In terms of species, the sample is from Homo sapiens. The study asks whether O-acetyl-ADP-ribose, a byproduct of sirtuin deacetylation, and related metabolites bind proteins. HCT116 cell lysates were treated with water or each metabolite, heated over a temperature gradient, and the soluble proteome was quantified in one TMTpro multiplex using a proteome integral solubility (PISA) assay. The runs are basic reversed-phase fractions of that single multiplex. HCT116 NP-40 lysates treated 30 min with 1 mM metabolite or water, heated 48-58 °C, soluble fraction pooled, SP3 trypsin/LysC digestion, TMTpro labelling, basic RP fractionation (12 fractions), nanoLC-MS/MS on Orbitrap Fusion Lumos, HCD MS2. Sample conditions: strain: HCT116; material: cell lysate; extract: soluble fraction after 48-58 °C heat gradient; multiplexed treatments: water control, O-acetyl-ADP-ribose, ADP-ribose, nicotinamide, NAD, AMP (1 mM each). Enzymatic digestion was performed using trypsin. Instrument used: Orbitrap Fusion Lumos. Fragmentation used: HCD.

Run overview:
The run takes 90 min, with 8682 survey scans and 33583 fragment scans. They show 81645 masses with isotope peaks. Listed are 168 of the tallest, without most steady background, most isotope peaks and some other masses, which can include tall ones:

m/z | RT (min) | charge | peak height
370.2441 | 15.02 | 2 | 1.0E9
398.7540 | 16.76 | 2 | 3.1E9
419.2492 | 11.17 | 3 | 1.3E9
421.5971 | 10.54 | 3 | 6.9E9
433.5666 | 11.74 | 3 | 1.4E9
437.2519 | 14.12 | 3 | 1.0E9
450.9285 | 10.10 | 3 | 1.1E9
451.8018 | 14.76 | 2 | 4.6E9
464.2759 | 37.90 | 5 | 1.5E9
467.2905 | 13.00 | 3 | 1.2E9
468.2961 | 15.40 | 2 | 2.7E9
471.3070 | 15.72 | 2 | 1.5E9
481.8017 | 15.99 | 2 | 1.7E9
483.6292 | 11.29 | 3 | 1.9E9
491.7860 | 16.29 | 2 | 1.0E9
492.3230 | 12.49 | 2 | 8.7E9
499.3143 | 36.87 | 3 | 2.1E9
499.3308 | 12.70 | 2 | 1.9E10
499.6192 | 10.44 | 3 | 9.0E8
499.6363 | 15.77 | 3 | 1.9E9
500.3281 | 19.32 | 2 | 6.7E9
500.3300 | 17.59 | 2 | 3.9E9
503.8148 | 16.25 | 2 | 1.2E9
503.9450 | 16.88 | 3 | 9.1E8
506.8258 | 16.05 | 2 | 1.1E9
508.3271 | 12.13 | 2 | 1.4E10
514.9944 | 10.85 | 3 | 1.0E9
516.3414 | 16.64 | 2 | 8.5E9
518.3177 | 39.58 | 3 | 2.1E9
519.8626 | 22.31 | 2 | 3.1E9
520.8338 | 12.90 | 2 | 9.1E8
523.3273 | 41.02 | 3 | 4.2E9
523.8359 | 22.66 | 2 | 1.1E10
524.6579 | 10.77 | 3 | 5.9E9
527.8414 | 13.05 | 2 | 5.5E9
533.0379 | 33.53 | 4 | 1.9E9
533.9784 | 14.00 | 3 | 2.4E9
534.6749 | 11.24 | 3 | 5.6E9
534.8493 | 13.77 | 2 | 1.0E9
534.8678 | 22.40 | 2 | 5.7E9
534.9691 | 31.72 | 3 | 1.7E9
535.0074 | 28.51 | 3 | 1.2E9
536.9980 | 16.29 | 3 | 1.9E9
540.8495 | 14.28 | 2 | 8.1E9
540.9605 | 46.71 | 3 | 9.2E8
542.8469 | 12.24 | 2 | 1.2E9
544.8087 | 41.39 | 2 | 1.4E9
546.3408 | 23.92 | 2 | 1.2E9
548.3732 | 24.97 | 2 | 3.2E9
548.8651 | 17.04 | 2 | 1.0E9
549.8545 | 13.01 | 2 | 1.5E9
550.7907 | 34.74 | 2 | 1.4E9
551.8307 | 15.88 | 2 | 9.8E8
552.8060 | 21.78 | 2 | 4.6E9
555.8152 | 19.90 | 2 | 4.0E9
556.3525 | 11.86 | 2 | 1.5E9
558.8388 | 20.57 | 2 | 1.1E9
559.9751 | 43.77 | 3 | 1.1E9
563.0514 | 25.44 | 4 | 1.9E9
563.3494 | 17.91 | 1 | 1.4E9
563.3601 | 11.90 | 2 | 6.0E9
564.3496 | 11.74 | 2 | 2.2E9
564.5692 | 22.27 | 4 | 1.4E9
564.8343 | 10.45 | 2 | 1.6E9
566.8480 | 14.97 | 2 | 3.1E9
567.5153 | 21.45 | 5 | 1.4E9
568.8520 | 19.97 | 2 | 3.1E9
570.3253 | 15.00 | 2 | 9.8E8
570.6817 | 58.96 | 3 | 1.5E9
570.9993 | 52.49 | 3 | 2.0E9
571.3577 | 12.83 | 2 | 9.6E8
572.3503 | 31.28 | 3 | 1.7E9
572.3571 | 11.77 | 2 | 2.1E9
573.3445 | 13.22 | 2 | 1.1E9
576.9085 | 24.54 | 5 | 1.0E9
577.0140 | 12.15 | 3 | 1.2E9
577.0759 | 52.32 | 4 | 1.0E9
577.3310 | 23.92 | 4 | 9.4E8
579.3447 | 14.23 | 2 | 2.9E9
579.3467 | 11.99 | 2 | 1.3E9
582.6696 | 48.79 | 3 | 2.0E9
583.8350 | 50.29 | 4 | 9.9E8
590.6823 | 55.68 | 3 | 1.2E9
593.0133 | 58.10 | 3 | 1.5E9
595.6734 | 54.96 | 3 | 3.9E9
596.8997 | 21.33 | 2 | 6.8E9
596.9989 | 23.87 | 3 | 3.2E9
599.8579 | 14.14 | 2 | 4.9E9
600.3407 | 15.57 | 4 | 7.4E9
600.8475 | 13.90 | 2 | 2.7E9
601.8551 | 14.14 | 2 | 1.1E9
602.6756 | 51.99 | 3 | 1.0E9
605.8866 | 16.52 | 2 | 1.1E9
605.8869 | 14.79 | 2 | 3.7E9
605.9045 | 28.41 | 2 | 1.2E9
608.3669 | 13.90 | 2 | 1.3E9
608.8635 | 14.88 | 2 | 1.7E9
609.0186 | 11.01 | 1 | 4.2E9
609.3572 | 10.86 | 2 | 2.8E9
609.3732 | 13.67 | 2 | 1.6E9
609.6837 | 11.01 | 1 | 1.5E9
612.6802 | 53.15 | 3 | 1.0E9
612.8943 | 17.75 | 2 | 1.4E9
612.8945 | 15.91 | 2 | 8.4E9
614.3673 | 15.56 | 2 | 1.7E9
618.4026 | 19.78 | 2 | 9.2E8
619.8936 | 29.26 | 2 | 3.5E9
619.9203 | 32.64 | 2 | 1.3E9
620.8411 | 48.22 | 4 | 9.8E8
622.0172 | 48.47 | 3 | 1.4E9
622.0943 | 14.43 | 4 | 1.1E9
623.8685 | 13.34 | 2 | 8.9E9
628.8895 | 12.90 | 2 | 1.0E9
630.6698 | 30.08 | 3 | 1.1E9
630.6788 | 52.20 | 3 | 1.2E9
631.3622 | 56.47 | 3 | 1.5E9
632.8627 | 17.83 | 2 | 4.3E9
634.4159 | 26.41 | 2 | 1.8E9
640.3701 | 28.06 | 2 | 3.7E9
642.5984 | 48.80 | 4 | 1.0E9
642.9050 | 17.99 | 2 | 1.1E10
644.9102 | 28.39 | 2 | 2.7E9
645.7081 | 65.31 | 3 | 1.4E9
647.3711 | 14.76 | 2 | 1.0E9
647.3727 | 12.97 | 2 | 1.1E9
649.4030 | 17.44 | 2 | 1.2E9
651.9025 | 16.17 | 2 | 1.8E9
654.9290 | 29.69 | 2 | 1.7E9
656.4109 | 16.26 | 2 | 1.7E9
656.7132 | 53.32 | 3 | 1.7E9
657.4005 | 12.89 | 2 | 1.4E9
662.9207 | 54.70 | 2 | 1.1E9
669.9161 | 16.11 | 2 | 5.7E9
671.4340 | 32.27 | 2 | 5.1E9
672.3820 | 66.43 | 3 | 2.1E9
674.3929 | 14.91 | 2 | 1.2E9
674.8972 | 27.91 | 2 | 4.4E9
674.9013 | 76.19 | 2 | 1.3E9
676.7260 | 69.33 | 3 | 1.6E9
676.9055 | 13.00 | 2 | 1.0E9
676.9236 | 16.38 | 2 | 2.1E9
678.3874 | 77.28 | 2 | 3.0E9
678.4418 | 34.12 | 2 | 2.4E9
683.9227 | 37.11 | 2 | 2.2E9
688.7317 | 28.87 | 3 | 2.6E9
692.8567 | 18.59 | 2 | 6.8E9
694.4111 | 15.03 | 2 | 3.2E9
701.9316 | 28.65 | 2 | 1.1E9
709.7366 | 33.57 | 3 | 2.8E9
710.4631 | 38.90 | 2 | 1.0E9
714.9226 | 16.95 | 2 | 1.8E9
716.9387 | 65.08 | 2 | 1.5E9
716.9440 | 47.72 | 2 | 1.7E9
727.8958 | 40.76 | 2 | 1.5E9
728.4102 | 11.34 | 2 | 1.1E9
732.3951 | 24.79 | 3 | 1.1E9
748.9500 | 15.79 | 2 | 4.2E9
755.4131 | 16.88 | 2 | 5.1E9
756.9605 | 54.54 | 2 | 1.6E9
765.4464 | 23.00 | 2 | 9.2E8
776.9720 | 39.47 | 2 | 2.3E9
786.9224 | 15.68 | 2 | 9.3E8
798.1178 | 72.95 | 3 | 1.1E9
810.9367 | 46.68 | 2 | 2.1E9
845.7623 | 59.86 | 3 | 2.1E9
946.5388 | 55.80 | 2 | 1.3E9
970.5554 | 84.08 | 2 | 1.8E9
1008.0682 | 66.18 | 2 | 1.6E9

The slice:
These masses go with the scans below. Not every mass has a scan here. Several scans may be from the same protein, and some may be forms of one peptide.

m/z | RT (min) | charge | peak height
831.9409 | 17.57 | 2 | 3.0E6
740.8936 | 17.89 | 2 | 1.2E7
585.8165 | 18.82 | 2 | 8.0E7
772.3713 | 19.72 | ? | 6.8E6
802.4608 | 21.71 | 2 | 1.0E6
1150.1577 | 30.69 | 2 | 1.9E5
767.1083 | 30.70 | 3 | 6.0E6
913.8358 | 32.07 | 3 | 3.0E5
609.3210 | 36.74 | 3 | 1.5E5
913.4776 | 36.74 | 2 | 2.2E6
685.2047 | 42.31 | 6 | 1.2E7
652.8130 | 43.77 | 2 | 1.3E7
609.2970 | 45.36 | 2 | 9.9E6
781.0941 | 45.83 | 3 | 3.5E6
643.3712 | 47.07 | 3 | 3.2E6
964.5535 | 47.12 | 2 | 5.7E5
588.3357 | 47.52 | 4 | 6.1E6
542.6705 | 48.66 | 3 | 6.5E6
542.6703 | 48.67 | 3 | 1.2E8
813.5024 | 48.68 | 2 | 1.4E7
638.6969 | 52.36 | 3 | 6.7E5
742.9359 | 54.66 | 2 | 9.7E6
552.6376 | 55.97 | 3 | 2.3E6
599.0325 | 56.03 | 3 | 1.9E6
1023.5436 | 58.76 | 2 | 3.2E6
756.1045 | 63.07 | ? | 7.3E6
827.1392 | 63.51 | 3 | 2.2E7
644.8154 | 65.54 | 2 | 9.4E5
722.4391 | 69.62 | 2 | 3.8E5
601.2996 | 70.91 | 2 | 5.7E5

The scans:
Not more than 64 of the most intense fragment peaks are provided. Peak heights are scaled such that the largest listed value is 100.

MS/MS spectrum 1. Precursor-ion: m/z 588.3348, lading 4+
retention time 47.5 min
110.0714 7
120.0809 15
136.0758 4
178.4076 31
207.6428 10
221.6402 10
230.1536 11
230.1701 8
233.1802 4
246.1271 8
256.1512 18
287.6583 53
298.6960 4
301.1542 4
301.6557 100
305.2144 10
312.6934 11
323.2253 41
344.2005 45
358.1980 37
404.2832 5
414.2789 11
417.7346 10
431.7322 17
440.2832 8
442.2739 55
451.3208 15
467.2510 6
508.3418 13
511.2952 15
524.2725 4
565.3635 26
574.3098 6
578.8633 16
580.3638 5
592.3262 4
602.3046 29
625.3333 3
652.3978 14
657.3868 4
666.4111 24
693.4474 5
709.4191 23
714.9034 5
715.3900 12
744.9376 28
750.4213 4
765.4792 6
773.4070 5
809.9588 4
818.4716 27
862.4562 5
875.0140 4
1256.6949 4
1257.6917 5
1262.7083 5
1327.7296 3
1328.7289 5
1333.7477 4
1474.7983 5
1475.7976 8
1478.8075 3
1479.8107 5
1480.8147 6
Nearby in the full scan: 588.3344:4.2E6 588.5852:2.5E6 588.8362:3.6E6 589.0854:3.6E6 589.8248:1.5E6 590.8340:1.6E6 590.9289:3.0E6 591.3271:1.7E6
Explained peaks: y4 = 442.2739 | y4++ = 221.6402 | y5 = 602.3046 | y5++ = 301.6557 | y6 = 715.3900 | y6++ = 358.1980 | b14++ = 818.4716 | b15++ = 875.0140 | b14-NH3++ = 809.9588 | imm H = 110.0714 | imm F = 120.0809
Proposed peptide: LGFITRPPHRFLSLLC(+57.02)PGLR [0.35]
Source protein: Deaminated glutathione amidase (NIT1, Q86X76), if the peptide is right

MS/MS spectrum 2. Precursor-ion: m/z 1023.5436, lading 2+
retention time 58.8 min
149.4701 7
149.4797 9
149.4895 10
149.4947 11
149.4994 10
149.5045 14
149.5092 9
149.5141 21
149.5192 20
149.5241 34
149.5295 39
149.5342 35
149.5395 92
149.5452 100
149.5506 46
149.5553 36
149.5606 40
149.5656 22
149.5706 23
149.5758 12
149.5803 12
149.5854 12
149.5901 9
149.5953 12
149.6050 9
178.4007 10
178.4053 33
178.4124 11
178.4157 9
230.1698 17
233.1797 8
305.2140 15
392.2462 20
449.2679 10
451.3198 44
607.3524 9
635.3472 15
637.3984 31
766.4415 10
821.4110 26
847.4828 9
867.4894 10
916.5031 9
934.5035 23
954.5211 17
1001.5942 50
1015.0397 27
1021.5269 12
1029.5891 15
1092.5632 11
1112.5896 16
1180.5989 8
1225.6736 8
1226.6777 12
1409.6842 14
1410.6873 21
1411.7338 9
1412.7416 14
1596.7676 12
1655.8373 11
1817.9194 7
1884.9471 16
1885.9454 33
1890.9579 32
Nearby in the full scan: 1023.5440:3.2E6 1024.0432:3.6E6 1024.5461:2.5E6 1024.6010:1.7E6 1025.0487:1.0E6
Explained peaks: y1 = 451.3198 | y2 = 637.3984 | y3 = 766.4415 | y4 = 867.4894 | y5 = 954.5211 | y7 = 1112.5896 | y8 = 1225.6736 | y10 = 1411.7338 | b1 = 392.2462 | b2 = 449.2679 | b3 = 635.3472 | b5 = 821.4110 | b6 = 934.5035 | b7 = 1021.5269 | b8 = 1092.5632 | b11 = 1409.6842 | a3 = 607.3524 | intact tag = 305.2140 | b11 M+1 = 1410.6873 | y10 M+1 = 1412.7416
Proposed peptide: (+304.21)-SGWGELSASTEWK(+304.21) [0.99]
Source protein: Trinucleotide repeat-containing gene 6B protein (TNRC6B, Q9UPQ9)

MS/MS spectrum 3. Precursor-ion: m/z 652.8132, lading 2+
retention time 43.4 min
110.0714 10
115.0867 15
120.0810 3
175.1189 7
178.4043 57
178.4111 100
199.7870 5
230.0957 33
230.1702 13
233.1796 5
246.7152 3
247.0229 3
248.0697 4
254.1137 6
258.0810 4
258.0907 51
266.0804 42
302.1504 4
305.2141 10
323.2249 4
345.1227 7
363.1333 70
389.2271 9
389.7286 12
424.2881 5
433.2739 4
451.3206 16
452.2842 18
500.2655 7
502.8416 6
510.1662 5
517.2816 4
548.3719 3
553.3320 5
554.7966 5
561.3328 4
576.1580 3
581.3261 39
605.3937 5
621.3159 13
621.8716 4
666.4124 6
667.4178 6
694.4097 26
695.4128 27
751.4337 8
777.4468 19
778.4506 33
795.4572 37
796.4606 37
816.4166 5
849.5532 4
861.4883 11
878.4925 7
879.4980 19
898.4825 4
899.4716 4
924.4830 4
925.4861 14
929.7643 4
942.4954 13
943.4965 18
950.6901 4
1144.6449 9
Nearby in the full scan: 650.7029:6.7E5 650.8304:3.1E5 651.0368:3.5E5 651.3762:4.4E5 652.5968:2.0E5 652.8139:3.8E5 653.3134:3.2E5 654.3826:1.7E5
Explained peaks: y2 = 266.0804 | y3 = 363.1333 | y4 = 510.1662 | b1 = 452.2842 | b2 = 581.3261 | b3 = 694.4097 | b4 = 795.4572 | b5 = 942.4954 | y2-H2O = 248.0697 | y3-H2O = 345.1227 | b4-H2O = 777.4468 | b5-CH4SO = 878.4925 | b5-H2O = 924.4830 | a1 = 424.2881 | a2 = 553.3320 | a3 = 666.4124 | imm F = 120.0810 | intact tag = 305.2141 | b4 M+1 = 796.4606
Proposed peptide: (+304.21)-FELTM(+15.99)PC(+57.02)S [0.99]
Source protein: Phenylalanine--tRNA ligase beta subunit (FARSB, Q9NSD9)

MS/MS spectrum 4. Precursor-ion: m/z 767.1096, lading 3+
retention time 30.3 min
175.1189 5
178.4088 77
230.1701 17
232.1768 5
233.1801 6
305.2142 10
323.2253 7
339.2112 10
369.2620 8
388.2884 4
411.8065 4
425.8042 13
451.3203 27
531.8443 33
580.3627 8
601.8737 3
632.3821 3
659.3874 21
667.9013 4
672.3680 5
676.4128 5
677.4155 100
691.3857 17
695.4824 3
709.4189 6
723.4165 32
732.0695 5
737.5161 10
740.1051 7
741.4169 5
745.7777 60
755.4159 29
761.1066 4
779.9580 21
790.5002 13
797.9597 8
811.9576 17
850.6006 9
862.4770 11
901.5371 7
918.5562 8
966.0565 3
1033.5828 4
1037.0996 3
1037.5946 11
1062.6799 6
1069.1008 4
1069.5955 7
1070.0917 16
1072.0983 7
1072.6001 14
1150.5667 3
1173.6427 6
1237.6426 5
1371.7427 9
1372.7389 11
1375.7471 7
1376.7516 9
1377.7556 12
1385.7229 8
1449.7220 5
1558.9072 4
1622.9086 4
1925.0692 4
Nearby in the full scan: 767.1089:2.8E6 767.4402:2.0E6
Explained peaks: y1 = 451.3203 | y2 = 580.3627 | y3 = 677.4155 | y3++ = 339.2112 | y4 = 790.5002 | y5 = 918.5562 | y6 = 1033.5828 | y8 = 1237.6426 | y10 = 1449.7220 | b1 = 737.5161 | b1++ = 369.2620 | b2 = 850.6006 | b2++ = 425.8042 | b4 = 1062.6799 | b4++ = 531.8443 | b7++ = 691.3857 | b8++ = 755.4159 | b9 = 1622.9086 | b9++ = 811.9576 | y5-NH3 = 901.5371 | y8-CH4SO = 1173.6427 | y10-CH4SO = 1385.7229 | b9-CH4SO = 1558.9072 | precursor-CH4SO+++ = 745.7777 | precursor-H2O+++ = 761.1066 | intact tag = 305.2142
Proposed peptide: (+304.21)-K(+304.21)LPDGM(+15.99)DQLPEK(+304.21) [0.99]
Source protein: MORC family CW-type zinc finger protein 3 (MORC3, Q14149)

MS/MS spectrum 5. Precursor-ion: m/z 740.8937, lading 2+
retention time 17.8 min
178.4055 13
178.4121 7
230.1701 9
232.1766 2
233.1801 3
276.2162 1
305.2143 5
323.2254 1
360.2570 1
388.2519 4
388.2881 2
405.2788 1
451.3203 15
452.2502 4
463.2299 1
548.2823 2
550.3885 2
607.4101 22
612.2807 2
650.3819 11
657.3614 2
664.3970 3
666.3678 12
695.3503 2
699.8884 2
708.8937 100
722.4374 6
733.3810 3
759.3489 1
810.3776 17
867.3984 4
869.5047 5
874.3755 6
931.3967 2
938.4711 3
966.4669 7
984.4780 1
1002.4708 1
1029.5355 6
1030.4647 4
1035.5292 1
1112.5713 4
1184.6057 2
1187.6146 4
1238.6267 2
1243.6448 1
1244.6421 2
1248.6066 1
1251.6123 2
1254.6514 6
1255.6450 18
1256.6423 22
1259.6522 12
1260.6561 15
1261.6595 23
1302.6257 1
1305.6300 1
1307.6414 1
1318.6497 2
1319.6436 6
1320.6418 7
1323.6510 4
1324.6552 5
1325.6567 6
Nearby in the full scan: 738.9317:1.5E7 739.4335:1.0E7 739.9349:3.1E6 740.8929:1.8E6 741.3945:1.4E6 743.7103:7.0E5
Explained peaks: y1 = 451.3203 | y2 = 550.3885 | y3 = 607.4101 | y4 = 722.4374 | y5 = 869.5047 | y6 = 1029.5355 | b1 = 452.2502 | b2 = 612.2807 | b3 = 759.3489 | b4 = 874.3755 | b5 = 931.3967 | b6 = 1030.4647 | b2-CH4SO = 548.2823 | b3-CH4SO = 695.3503 | b4-CH4SO = 810.3776 | b5-CH4SO = 867.3984 | b6-CH4SO = 966.4669 | a6 = 1002.4708 | precursor-CH4SO++ = 708.8937 | intact tag = 305.2143
Proposed peptide: (+304.21)-M(+15.99)C(+57.02)FDGVK(+304.21) [0.99]
Source protein: Eukaryotic translation initiation factor 1A, X-chromosomal (EIF1AX, P47813)

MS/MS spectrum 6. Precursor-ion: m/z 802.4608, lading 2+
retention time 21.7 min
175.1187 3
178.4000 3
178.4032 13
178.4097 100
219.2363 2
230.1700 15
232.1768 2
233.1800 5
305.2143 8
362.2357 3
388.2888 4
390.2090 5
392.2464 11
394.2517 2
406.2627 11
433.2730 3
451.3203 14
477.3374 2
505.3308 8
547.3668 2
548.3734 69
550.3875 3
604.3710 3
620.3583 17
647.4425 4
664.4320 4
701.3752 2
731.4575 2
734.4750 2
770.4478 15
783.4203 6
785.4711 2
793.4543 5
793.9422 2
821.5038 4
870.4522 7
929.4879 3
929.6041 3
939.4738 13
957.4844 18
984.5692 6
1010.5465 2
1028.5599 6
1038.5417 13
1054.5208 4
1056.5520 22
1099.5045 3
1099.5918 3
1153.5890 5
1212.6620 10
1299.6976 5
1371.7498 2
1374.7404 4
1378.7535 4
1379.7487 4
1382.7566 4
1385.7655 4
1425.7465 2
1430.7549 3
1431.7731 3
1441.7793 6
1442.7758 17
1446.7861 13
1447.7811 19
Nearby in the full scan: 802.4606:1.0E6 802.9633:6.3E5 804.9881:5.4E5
Explained peaks: y1 = 451.3203 | y2 = 548.3734 | y3 = 647.4425 | y4 = 734.4750 | y5 = 821.5038 | y6 = 984.5692 | y7 = 1099.5918 | b1 = 406.2627 | b2 = 505.3308 | b3 = 620.3583 | b4 = 783.4203 | b5 = 870.4522 | b6 = 957.4844 | b7 = 1056.5520 | b6-H2O = 939.4738 | b7-H2O = 1038.5417 | a2 = 477.3374 | a6 = 929.4879 | a7 = 1028.5599 | precursor-H2O++ = 793.4543 | intact tag = 305.2143
Proposed peptide: (+304.21)-TVDYSSVPK(+304.21) [0.99]
Source protein: Receptor-binding cancer antigen expressed on SiSo cells (EBAG9, O00559)

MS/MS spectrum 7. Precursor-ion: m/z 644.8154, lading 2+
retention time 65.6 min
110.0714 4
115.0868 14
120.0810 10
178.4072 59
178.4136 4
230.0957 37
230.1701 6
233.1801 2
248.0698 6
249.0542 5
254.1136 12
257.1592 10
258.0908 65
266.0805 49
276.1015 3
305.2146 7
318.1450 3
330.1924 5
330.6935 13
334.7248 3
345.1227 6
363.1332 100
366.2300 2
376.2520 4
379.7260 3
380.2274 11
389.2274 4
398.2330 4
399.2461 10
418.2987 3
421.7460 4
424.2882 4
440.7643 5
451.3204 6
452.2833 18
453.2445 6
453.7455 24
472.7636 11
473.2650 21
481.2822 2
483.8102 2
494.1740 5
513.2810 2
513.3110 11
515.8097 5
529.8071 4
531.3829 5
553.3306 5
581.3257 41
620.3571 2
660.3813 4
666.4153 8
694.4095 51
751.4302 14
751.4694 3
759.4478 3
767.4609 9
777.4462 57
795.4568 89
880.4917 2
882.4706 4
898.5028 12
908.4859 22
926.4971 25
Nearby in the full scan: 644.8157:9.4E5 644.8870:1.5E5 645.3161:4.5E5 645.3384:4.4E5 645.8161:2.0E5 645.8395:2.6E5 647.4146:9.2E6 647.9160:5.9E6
Against scan 3, this peptide measures about 16.00 Da lighter. Recurring here: scan 3's b1, b2, b3, b4, y2 and y3. Moved by the same mass: scan 3's b5 to 926.4971, y4 to 494.1740.
Explained peaks: y2 = 266.0805 | y3 = 363.1332 | y4 = 494.1740 | b1 = 452.2833 | b2 = 581.3257 | b3 = 694.4095 | b4 = 795.4568 | b5 = 926.4971 | y2-H2O = 248.0698 | y3-H2O = 345.1227 | b4-H2O = 777.4462 | b5-H2O = 908.4859 | a1 = 424.2882 | a2 = 553.3306 | a3 = 666.4153 | a4 = 767.4609 | a5 = 898.5028 | int(PC(+57.02)-CO) = 230.0957 | int(PC(+57.02)) = 258.0908 | imm F = 120.0810 | intact tag = 305.2146
Proposed peptide: (+304.21)-FELTMPC(+57.02)S [0.99]
Source protein: Phenylalanine--tRNA ligase beta subunit (FARSB, Q9NSD9)

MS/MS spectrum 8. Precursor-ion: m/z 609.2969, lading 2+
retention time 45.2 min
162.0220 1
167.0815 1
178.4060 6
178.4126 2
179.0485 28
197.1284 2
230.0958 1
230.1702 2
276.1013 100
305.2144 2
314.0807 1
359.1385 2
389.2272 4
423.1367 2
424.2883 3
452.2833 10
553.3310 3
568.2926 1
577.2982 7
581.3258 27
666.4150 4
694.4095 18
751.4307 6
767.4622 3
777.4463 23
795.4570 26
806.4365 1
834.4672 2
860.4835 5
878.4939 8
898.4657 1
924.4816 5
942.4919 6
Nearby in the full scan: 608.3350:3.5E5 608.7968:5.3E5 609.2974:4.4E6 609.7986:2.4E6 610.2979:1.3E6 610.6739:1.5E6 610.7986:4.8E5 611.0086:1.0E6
Relative to scan 3, this peptide measures about 87.03 Da lighter. Shared peaks include scan 3's b1, b2, b3, b4 and b5. Shifted by that mass: that scan's y2 to 179.0485 (y1 here), y3 to 276.1013 (y2 here), y4 to 423.1367 (y3 here).
Explained peaks: y1 = 179.0485 | y2 = 276.1013 | y3 = 423.1367 | b1 = 452.2833 | b2 = 581.3258 | b3 = 694.4095 | b4 = 795.4570 | b5 = 942.4919 | y3-CH4SO = 359.1385 | b4-H2O = 777.4463 | b5-CH4SO = 878.4939 | b5-H2O = 924.4816 | a1 = 424.2883 | a2 = 553.3310 | a3 = 666.4150 | a4 = 767.4622 | precursor-CH4SO++ = 577.2982 | intact tag = 305.2144
Proposed peptide: (+304.21)-FELTM(+15.99)PC(+57.02) [0.99]
Source protein: Phenylalanine--tRNA ligase beta subunit (FARSB, Q9NSD9)

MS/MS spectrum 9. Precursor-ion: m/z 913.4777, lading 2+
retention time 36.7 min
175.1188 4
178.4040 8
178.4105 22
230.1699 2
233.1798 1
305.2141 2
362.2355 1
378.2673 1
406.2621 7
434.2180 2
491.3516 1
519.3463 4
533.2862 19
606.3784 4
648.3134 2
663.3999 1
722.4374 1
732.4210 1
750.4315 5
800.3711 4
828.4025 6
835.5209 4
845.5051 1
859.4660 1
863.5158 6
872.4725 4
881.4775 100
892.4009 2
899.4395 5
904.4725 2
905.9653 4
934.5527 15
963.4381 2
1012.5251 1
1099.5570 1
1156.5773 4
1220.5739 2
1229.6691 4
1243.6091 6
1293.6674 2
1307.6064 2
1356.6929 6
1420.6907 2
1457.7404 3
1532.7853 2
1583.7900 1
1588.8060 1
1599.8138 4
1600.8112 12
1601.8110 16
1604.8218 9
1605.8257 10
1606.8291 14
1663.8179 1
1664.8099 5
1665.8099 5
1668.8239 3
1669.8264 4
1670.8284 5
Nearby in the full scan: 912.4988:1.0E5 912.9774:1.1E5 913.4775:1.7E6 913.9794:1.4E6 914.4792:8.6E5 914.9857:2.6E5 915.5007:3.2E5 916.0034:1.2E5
Explained peaks: y1 = 175.1188 | y3 = 434.2180 | y4 = 533.2862 | y5 = 648.3134 | y7 = 892.4009 | y8 = 963.4381 | y11 = 1220.5739 | y12 = 1307.6064 | y13 = 1420.6907 | b1 = 406.2621 | b2 = 519.3463 | b3 = 606.3784 | b4 = 663.3999 | b5 = 750.4315 | b6 = 863.5158 | b7 = 934.5527 | b10 = 1293.6674 | y7-CH4SO = 828.4025 | y8-CH4SO = 899.4395 | y9-CH4SO = 1012.5251 | y10-CH4SO = 1099.5570 | y11-CH4SO = 1156.5773 | y12-CH4SO = 1243.6091 | y13-CH4SO = 1356.6929 | b5-H2O = 732.4210 | b6-H2O = 845.5051 | b10-CH4SO = 1229.6691 | a1 = 378.2673 | a2 = 491.3516 | a5 = 722.4374 | a6 = 835.5209 | precursor-CH4SO++ = 881.4775 | precursor-H2O++ = 904.4725 | intact tag = 305.2141
Proposed peptide: (+304.21)-TLSGSIAPM(+15.99)DVC(+57.02)VR [0.99]
Source protein: N-acetylglucosamine-6-phosphate deacetylase (AMDHD2, Q9Y303)

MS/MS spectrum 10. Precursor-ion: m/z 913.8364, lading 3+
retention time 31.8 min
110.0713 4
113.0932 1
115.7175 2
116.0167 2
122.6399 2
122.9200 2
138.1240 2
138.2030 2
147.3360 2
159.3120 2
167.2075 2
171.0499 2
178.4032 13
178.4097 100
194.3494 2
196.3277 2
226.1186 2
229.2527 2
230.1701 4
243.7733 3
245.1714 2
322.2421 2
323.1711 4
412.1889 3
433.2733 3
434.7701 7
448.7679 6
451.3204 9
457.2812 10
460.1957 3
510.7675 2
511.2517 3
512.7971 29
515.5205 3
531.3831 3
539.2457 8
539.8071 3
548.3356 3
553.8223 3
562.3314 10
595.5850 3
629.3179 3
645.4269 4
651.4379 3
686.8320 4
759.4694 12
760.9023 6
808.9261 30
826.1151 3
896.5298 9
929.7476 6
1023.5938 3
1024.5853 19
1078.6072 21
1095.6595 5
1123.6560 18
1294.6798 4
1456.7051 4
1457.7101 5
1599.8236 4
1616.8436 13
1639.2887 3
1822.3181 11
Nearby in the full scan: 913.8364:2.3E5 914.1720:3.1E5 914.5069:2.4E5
Explained peaks: y1 = 451.3204 | y3 = 651.4379 | y7 = 1078.6072 | y7++ = 539.8071 | y9 = 1294.6798 | y12 = 1616.8436 | y12++ = 808.9261 | b2 = 531.3831 | b3 = 645.4269 | b4 = 759.4694 | b5 = 896.5298 | b5++ = 448.7679 | b6 = 1024.5853 | b6++ = 512.7971 | b7 = 1123.6560 | b7++ = 562.3314 | y12-NH3 = 1599.8236 | b7-NH3++ = 553.8223 | a7 = 1095.6595 | int(PQ) = 226.1186 | int(PPQ) = 323.1711 | int(PPQSE) = 539.2457 | imm H = 110.0713
Proposed peptide: (+304.21)-LLNNHQVPPQSEPESNSLK(+304.21) [0.99]
Source protein: MORC family CW-type zinc finger protein 3 (MORC3, Q14149)

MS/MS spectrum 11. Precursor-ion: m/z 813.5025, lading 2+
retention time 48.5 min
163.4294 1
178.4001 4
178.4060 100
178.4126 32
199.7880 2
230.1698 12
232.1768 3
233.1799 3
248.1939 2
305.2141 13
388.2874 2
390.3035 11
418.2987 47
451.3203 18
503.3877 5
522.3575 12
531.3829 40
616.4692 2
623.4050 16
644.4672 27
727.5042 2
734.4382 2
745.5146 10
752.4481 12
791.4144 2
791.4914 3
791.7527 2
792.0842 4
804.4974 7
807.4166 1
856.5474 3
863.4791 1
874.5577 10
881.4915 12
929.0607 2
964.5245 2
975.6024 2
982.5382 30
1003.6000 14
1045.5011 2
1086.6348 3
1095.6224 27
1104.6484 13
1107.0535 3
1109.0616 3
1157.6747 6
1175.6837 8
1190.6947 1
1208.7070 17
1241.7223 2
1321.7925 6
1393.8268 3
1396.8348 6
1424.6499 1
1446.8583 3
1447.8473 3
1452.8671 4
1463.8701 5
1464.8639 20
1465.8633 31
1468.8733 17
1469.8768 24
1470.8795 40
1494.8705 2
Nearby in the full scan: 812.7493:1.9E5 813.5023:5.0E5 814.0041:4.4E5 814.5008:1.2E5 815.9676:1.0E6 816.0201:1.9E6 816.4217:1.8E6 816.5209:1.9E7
Explained peaks: y1 = 451.3203 | y2 = 522.3575 | y3 = 623.4050 | y4 = 752.4481 | y5 = 881.4915 | y6 = 982.5382 | y7 = 1095.6224 | y8 = 1208.7070 | b1 = 418.2987 | b2 = 531.3829 | b3 = 644.4672 | b4 = 745.5146 | b5 = 874.5577 | b6 = 1003.6000 | b7 = 1104.6484 | b8 = 1175.6837 | y4-H2O = 734.4382 | y5-H2O = 863.4791 | y6-H2O = 964.5245 | y8-H2O = 1190.6947 | b4-H2O = 727.5042 | b5-H2O = 856.5474 | b7-H2O = 1086.6348 | b8-H2O = 1157.6747 | a1 = 390.3035 | a2 = 503.3877 | a3 = 616.4692 | a6 = 975.6024 | precursor-H2O++ = 804.4974 | intact tag = 305.2141
Proposed peptide: (+304.21)-LIITEETAK(+304.21) [0.99]
Source protein: Phenylalanine--tRNA ligase beta subunit (FARSB, Q9NSD9)

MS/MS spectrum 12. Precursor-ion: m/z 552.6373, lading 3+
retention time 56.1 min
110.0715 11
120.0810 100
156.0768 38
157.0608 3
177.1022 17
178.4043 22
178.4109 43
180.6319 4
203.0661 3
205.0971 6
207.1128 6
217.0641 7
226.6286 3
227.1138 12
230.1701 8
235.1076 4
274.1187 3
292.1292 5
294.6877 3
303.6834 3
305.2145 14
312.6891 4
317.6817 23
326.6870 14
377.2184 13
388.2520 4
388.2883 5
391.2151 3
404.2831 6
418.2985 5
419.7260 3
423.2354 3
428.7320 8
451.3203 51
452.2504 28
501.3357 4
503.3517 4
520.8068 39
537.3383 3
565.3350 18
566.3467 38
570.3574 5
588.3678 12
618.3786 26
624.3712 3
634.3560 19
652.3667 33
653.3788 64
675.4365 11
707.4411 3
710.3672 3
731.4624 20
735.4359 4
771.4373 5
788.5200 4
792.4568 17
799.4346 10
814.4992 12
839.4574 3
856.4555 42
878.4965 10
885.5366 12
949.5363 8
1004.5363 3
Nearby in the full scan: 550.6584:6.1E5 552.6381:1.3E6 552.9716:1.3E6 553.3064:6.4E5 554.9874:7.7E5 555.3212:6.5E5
Explained peaks: y1 = 451.3203 | y2 = 566.3467 | y3 = 653.3788 | y6 = 1004.5363 | b1 = 452.2504 | b2 = 565.3350 | b3 = 652.3667 | b4 = 799.4346 | b5 = 856.4555 | y5-H2O = 839.4574 | b2-CH4SO = 501.3357 | b3-CH4SO = 588.3678 | b3-H2O = 634.3560 | b4-CH4SO = 735.4359 | b5-CH4SO = 792.4568 | a2 = 537.3383 | a3 = 624.3712 | a4 = 771.4373 | int(FG-CO) = 177.1022 | int(SD) = 203.0661 | int(FG) = 205.0971 | int(SF-CO) = 207.1128 | int(SF) = 235.1076 | int(SFG-H2O) = 274.1187 | int(SFG) = 292.1292 | imm F = 120.0810 | intact tag = 305.2145
Proposed peptide: (+304.21)-M(+15.99)LSFGFSDK(+304.21) [0.99]
Source protein: MORC family CW-type zinc finger protein 3 (MORC3, Q14149)

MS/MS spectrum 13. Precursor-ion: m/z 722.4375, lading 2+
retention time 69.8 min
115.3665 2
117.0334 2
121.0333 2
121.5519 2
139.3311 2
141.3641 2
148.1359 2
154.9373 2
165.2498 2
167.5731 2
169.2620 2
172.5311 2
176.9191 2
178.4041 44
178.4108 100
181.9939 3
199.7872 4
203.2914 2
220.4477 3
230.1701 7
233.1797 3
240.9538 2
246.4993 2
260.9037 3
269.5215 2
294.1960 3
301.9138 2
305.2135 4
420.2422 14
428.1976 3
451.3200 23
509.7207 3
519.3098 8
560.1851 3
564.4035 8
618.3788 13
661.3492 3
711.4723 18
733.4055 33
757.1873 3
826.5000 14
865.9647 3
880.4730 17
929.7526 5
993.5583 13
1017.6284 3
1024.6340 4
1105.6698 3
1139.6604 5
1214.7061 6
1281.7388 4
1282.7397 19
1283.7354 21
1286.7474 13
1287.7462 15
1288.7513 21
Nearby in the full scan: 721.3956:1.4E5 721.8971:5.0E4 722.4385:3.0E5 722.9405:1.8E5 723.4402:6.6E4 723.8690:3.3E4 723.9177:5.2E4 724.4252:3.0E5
Explained peaks: y1 = 451.3200 | y2 = 564.4035 | y3 = 711.4723 | y4 = 826.5000 | y6 = 1024.6340 | b1 = 420.2422 | b2 = 519.3098 | b3 = 618.3788 | b4 = 733.4055 | b5 = 880.4730 | b6 = 993.5583 | intact tag = 305.2135
Proposed peptide: (+304.21)-DVVDFLK(+304.21) [0.99]
Source protein: UL16-binding protein 1 (ULBP1, Q9BZM6)

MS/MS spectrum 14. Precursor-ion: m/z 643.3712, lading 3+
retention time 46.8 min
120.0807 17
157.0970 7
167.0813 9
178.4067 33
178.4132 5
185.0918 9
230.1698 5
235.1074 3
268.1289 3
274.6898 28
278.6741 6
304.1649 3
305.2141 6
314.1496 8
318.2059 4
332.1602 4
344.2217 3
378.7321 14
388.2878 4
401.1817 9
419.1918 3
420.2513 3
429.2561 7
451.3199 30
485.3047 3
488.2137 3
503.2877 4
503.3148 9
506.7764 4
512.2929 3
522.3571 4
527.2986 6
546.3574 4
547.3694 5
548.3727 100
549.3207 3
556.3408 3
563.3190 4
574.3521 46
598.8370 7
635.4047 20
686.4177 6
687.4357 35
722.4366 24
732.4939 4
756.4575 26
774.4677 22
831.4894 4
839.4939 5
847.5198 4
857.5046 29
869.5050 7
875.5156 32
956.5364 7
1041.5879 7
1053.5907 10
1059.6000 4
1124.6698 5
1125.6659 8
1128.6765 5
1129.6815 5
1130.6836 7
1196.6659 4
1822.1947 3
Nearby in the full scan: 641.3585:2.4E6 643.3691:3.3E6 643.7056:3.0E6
Explained peaks: y1 = 451.3199 | y2 = 548.3727 | y2++ = 274.6898 | y3 = 635.4047 | y3++ = 318.2059 | y4 = 722.4366 | y5 = 869.5050 | y6 = 956.5364 | y7 = 1053.5907 | y7++ = 527.2986 | b2 = 503.3148 | b3 = 574.3521 | b4 = 687.4357 | b5 = 774.4677 | b6 = 875.5156 | b8 = 1059.6000 | b2-H2O = 485.3047 | b3-H2O = 556.3408 | b5-H2O = 756.4575 | b6-H2O = 857.5046 | b8-H2O = 1041.5879 | a3 = 546.3574 | a6 = 847.5198 | int(PS-CO) = 157.0970 | int(PS-H2O) = 167.0813 | int(PS) = 185.0918 | int(SF) = 235.1074 | int(PSF-H2O) = 314.1496 | int(PSF) = 332.1602 | int(PSFS) = 419.1918 | imm F = 120.0807 | intact tag = 305.2141
Proposed peptide: (+304.21)-PTALSTPSFSSPK(+304.21) [0.99]
Source protein: MORC family CW-type zinc finger protein 3 (MORC3, Q14149)

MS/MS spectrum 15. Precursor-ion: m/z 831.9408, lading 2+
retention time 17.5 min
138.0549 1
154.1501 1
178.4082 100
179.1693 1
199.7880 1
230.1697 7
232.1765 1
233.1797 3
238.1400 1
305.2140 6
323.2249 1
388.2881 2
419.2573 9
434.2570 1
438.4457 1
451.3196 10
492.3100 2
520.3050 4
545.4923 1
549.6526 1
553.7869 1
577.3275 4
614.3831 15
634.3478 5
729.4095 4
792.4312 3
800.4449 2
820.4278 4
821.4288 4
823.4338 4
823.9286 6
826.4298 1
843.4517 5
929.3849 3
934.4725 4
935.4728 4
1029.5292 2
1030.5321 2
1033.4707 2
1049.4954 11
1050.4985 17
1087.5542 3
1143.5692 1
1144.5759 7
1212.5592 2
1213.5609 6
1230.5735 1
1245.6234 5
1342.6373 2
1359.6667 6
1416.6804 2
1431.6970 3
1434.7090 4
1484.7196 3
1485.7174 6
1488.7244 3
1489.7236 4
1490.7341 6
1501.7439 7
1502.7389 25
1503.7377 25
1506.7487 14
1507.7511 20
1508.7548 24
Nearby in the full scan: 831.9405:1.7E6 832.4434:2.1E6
Explained peaks: y1 = 451.3196 | y2 = 614.3831 | y3 = 729.4095 | y4 = 843.4517 | y5 = 1029.5292 | y7 = 1143.5692 | b1 = 419.2573 | b2 = 520.3050 | b3 = 577.3275 | b4 = 634.3478 | b5 = 820.4278 | b6 = 934.4725 | b7 = 1049.4954 | b8 = 1212.5592 | y4-NH3 = 826.4298 | a2 = 492.3100 | a5 = 792.4312 | precursor-NH3++ = 823.4338 | intact tag = 305.2140 | precursor-NH3++ M+1 = 823.9286 | b6 M+1 = 935.4728 | y5 M+1 = 1030.5321
Proposed peptide: (+304.21)-NTGGWNDYK(+304.21) [0.99]
Source protein: Trinucleotide repeat-containing gene 6B protein (TNRC6B, Q9UPQ9)

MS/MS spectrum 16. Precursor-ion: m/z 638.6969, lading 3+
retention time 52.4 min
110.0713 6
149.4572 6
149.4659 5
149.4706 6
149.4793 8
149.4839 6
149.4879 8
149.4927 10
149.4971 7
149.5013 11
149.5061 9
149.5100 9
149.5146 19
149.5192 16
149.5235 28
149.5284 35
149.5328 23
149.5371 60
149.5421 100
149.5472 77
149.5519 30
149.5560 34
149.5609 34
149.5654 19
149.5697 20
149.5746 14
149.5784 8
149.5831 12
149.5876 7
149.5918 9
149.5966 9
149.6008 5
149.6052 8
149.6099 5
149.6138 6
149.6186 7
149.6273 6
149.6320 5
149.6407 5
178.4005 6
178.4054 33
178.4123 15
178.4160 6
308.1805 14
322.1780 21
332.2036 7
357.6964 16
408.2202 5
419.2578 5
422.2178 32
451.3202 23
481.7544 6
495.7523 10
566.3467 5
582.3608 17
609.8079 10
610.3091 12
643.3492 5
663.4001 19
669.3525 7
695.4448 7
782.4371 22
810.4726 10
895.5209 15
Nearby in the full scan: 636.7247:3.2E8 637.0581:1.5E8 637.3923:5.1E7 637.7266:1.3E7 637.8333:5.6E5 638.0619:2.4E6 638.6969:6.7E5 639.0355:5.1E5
Explained peaks: y1 = 451.3202 | y2 = 566.3467 | y3 = 663.4001 | y3++ = 332.2036 | b1 = 419.2578 | b3 = 669.3525 | b4 = 782.4371 | b5 = 895.5209
Proposed peptide: (+304.21)-NYSLLIDQPDK(+304.21) [0.70]
Source protein: N-acetyllactosaminide beta-1,3-N-acetylglucosaminyltransferase 2 (B3GNT2, Q9NY97), if the peptide is right

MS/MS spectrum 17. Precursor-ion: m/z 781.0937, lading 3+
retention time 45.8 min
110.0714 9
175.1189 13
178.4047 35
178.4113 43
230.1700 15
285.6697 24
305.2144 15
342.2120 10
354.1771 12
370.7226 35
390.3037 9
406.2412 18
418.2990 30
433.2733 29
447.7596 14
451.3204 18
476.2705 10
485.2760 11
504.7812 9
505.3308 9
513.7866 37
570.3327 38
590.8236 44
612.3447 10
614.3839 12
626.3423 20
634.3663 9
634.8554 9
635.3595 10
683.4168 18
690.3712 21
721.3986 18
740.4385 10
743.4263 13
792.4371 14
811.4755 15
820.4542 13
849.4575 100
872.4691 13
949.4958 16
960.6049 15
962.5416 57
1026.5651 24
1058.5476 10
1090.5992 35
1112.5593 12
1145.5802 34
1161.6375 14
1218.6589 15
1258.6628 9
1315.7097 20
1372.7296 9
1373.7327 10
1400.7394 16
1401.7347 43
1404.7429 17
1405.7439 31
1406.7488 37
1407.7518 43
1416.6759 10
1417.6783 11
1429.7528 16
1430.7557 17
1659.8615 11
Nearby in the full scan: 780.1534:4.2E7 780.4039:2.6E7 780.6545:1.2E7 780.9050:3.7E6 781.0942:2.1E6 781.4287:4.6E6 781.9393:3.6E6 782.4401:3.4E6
Explained peaks: y1 = 175.1189 | y5 = 634.3663 | y6 = 721.3986 | y7 = 792.4371 | y8 = 849.4575 | y9 = 962.5416 | y10 = 1090.5992 | y11 = 1161.6375 | y12 = 1218.6589 | y13 = 1315.7097 | y14 = 1372.7296 | y15 = 1429.7528 | b1 = 433.2733 | b2 = 570.3327 | b2++ = 285.6697 | b3 = 683.4168 | b3++ = 342.2120 | b4 = 740.4385 | b4++ = 370.7226 | b5 = 811.4755 | b5++ = 406.2412 | b7++ = 485.2760 | b8 = 1026.5651 | b8++ = 513.7866 | b10++ = 590.8236 | b11++ = 626.3423 | b12++ = 690.3712 | b6-H2O++ = 447.7596 | b7-H2O++ = 476.2705 | b8-H2O++ = 504.7812 | int(PGAQ) = 354.1771 | imm H = 110.0714 | intact tag = 305.2144 | y14 M+1 = 1373.7327 | y15 M+1 = 1430.7557
Proposed peptide: (+304.21)-QHLGATGGPGAQLGASFLQAR [0.99]
Source protein: Ceroid-lipofuscinosis neuronal protein 6 (CLN6, Q9NWW5)
Another precursor seems to contribute: (+304.21)-ISWEEYK(+304.21) [z=2] - y1 = 451.3204 | b2 = 505.3308 | y2 = 614.3839 | y3 = 743.4263 | b4 = 820.4542 | y4 = 872.4691 | b5 = 949.4958 | y5 = 1058.5476 | b6 = 1112.5593 | y6 = 1145.5802

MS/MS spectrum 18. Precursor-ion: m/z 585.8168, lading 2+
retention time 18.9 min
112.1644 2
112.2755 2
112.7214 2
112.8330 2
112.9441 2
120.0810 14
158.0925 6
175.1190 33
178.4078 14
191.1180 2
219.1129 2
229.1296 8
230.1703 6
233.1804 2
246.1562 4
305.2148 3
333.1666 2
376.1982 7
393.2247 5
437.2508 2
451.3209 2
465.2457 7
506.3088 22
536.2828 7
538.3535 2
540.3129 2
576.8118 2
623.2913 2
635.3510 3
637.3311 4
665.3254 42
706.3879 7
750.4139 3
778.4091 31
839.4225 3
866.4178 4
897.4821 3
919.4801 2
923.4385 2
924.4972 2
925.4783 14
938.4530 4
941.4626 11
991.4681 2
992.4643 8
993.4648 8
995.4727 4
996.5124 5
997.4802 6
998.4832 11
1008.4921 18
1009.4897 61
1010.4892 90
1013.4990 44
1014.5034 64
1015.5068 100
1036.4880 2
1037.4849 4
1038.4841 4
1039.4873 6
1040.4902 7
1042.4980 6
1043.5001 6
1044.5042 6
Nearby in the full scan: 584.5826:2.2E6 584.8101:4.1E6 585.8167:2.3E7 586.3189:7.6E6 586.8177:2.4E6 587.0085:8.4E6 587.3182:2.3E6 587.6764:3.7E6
Explained peaks: y1 = 175.1190 | y2 = 246.1562 | y3 = 393.2247 | y4 = 506.3088 | y5 = 635.3510 | y6 = 706.3879 | b1 = 465.2457 | b2 = 536.2828 | b3 = 665.3254 | b4 = 778.4091 | b5 = 925.4783 | b6 = 996.5124 | y1-NH3 = 158.0925 | y2-NH3 = 229.1296 | y3-NH3 = 376.1982 | a1 = 437.2508 | a3 = 637.3311 | a4 = 750.4139 | a5 = 897.4821 | precursor-H2O++ = 576.8118 | imm F = 120.0810 | intact tag = 305.2148
Proposed peptide: (+304.21)-C(+57.02)AEIFAR [0.99]
Source protein: Phenylalanine--tRNA ligase beta subunit (FARSB, Q9NSD9)

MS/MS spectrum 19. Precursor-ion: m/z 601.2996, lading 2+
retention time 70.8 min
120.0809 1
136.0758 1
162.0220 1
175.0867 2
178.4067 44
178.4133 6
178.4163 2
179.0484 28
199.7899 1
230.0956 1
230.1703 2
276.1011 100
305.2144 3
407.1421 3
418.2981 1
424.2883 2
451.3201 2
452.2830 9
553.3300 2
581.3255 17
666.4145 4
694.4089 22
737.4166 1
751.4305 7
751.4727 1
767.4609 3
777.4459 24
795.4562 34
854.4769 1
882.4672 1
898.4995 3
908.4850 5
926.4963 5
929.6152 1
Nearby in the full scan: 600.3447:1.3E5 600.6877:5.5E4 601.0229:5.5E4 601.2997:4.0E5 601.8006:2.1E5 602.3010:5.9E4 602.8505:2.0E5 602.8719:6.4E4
Relative to scan 8, the neutral mass is about 15.99 Da lighter. Recurring here: that scan's b1, b2, b3, b4, y1 and y2. Shifted by that mass: that scan's b5 to 926.4963, y3 to 407.1421.
Explained peaks: y1 = 179.0484 | y2 = 276.1011 | y3 = 407.1421 | b1 = 452.2830 | b2 = 581.3255 | b3 = 694.4089 | b4 = 795.4562 | b5 = 926.4963 | b4-H2O = 777.4459 | b5-H2O = 908.4850 | a1 = 424.2883 | a2 = 553.3300 | a3 = 666.4145 | a4 = 767.4609 | a5 = 898.4995 | imm F = 120.0809 | intact tag = 305.2144
Proposed peptide: (+304.21)-FELTMPC(+57.02) [0.99]
Source protein: Phenylalanine--tRNA ligase beta subunit (FARSB, Q9NSD9)

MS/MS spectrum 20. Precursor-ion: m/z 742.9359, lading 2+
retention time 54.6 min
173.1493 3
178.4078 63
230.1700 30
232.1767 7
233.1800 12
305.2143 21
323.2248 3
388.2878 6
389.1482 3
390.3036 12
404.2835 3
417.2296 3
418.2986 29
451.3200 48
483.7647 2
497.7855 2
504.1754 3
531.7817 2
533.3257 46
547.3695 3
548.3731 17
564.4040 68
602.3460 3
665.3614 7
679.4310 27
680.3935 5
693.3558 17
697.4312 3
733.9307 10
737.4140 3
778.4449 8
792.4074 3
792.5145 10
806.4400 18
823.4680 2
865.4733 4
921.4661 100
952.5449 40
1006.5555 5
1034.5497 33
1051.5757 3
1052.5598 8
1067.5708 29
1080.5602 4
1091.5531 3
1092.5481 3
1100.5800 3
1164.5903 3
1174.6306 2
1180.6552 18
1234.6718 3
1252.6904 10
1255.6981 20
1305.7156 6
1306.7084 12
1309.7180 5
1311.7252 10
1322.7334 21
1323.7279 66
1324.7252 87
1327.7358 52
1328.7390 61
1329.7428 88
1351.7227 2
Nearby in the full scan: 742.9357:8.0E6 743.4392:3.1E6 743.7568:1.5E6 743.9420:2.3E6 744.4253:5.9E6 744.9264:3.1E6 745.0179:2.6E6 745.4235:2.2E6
Explained peaks: y1 = 451.3200 | y2 = 564.4040 | y3 = 679.4310 | y4 = 792.5145 | y5 = 952.5449 | y6 = 1067.5708 | b1 = 418.2986 | b2 = 533.3257 | b3 = 693.3558 | b4 = 806.4400 | b5 = 921.4661 | b6 = 1034.5497 | a1 = 390.3036 | a3 = 665.3614 | a4 = 778.4449 | a6 = 1006.5555 | precursor-H2O++ = 733.9307 | int(DC(+57.02)L) = 389.1482 | int(DC(+57.02)LD) = 504.1754 | intact tag = 305.2143
Proposed peptide: (+304.21)-LDC(+57.02)LDLK(+304.21) [0.98]
Source protein: Protein phosphatase 1 regulatory subunit 37 (PPP1R37, O75864)

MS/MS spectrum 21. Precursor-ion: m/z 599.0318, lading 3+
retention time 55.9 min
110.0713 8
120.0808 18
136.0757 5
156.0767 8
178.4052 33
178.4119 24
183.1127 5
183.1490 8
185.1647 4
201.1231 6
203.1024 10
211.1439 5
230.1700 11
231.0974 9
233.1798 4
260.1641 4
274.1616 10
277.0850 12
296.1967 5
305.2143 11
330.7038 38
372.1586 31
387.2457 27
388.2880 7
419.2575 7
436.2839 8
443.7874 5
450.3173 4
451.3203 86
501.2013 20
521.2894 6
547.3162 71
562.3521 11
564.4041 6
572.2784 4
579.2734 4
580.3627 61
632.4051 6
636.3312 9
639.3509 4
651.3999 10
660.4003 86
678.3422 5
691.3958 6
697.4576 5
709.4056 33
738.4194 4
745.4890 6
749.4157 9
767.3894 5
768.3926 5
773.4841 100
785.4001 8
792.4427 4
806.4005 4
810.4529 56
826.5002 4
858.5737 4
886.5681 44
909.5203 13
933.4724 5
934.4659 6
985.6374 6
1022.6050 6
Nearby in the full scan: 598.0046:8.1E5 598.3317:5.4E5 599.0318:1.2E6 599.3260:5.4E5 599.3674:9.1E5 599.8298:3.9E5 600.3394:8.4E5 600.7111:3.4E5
Explained peaks: y1 = 451.3203 | y2 = 580.3627 | y3 = 709.4056 | y4 = 810.4529 | y5 = 909.5203 | y6 = 1022.6050 | b1 = 419.2575 | b2 = 547.3162 | b3 = 660.4003 | b4 = 773.4841 | b5 = 886.5681 | b6 = 985.6374 | y2-H2O = 562.3521 | y3-H2O = 691.3958 | y4-H2O = 792.4427 | a3 = 632.4051 | a4 = 745.4890 | a5 = 858.5737 | int(VT-H2O) = 183.1127 | int(VT) = 201.1231 | int(TE-CO) = 203.1024 | int(TE) = 231.0974 | intact tag = 305.2143
Proposed peptide: (+304.21)-NQLLLVTEEK(+304.21) [0.99]
Source protein: MORC family CW-type zinc finger protein 3 (MORC3, Q14149)

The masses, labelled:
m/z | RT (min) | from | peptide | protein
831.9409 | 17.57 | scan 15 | (+304.21)-NTGGWNDYK(+304.21) | TNRC6B
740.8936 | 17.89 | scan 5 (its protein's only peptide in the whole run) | (+304.21)-M(+15.99)C(+57.02)FDGVK(+304.21) | EIF1AX (rests on one peptide)
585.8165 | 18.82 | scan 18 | (+304.21)-C(+57.02)AEIFAR | FARSB
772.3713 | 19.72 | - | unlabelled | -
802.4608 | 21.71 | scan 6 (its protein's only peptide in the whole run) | (+304.21)-TVDYSSVPK(+304.21) | EBAG9 (rests on one peptide)
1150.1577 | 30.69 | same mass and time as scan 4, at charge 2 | (+304.21)-K(+304.21)LPDGM(+15.99)DQLPEK(+304.21) | MORC3
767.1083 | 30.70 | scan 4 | (+304.21)-K(+304.21)LPDGM(+15.99)DQLPEK(+304.21) | MORC3
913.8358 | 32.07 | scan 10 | (+304.21)-LLNNHQVPPQSEPESNSLK(+304.21) | MORC3
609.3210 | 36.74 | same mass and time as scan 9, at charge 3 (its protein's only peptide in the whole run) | (+304.21)-TLSGSIAPM(+15.99)DVC(+57.02)VR | AMDHD2 (rests on one peptide)
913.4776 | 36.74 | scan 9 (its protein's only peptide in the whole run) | (+304.21)-TLSGSIAPM(+15.99)DVC(+57.02)VR | AMDHD2 (rests on one peptide)
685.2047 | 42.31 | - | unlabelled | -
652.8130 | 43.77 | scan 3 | (+304.21)-FELTM(+15.99)PC(+57.02)S | FARSB
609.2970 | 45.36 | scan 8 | (+304.21)-FELTM(+15.99)PC(+57.02) | FARSB
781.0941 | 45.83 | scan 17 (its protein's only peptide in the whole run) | (+304.21)-QHLGATGGPGAQLGASFLQAR | CLN6 (rests on one peptide)
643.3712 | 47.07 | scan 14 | (+304.21)-PTALSTPSFSSPK(+304.21) | MORC3
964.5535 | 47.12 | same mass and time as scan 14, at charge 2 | (+304.21)-PTALSTPSFSSPK(+304.21) | MORC3
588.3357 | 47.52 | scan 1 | LGFITRPPHRFLSLLC(+57.02)PGLR (only a guess) | NIT1, if the peptide is right
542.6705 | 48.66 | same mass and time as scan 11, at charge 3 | (+304.21)-LIITEETAK(+304.21) | FARSB
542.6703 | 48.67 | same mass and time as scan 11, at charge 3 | (+304.21)-LIITEETAK(+304.21) | FARSB
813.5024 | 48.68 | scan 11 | (+304.21)-LIITEETAK(+304.21) | FARSB
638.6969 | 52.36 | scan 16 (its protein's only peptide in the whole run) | (+304.21)-NYSLLIDQPDK(+304.21) (uncertain) | B3GNT2, if the peptide is right (rests on one peptide)
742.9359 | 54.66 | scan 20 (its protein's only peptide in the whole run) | (+304.21)-LDC(+57.02)LDLK(+304.21) | PPP1R37 (rests on one peptide)
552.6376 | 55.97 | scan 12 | (+304.21)-M(+15.99)LSFGFSDK(+304.21) | MORC3
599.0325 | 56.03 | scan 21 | (+304.21)-NQLLLVTEEK(+304.21) | MORC3
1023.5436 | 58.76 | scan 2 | (+304.21)-SGWGELSASTEWK(+304.21) | TNRC6B
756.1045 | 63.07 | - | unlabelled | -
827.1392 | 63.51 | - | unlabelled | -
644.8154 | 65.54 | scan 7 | (+304.21)-FELTMPC(+57.02)S | FARSB
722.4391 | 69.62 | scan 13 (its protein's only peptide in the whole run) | (+304.21)-DVVDFLK(+304.21) | ULBP1 (rests on one peptide)
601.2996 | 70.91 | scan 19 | (+304.21)-FELTMPC(+57.02) | FARSB

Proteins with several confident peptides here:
- Scans 2 and 15: 2 peptides of Trinucleotide repeat-containing gene 6B protein (TNRC6B, Q9UPQ9). These scans cover residues 678-690 and 694-702 of its 1833 residues.
- Scans 3, 7, 8, 11, 18 and 19: 4 peptides of Phenylalanine--tRNA ligase beta subunit (FARSB, Q9NSD9). These scans cover residues 108-116, 548-554 and 572-579 of its 589 residues.
- Scans 4, 10, 12, 14 and 21: 5 peptides of MORC family CW-type zinc finger protein 3 (MORC3, Q14149). These scans cover residues 80-88, 421-432, 493-505, 524-542 and 701-710 of its 939 residues.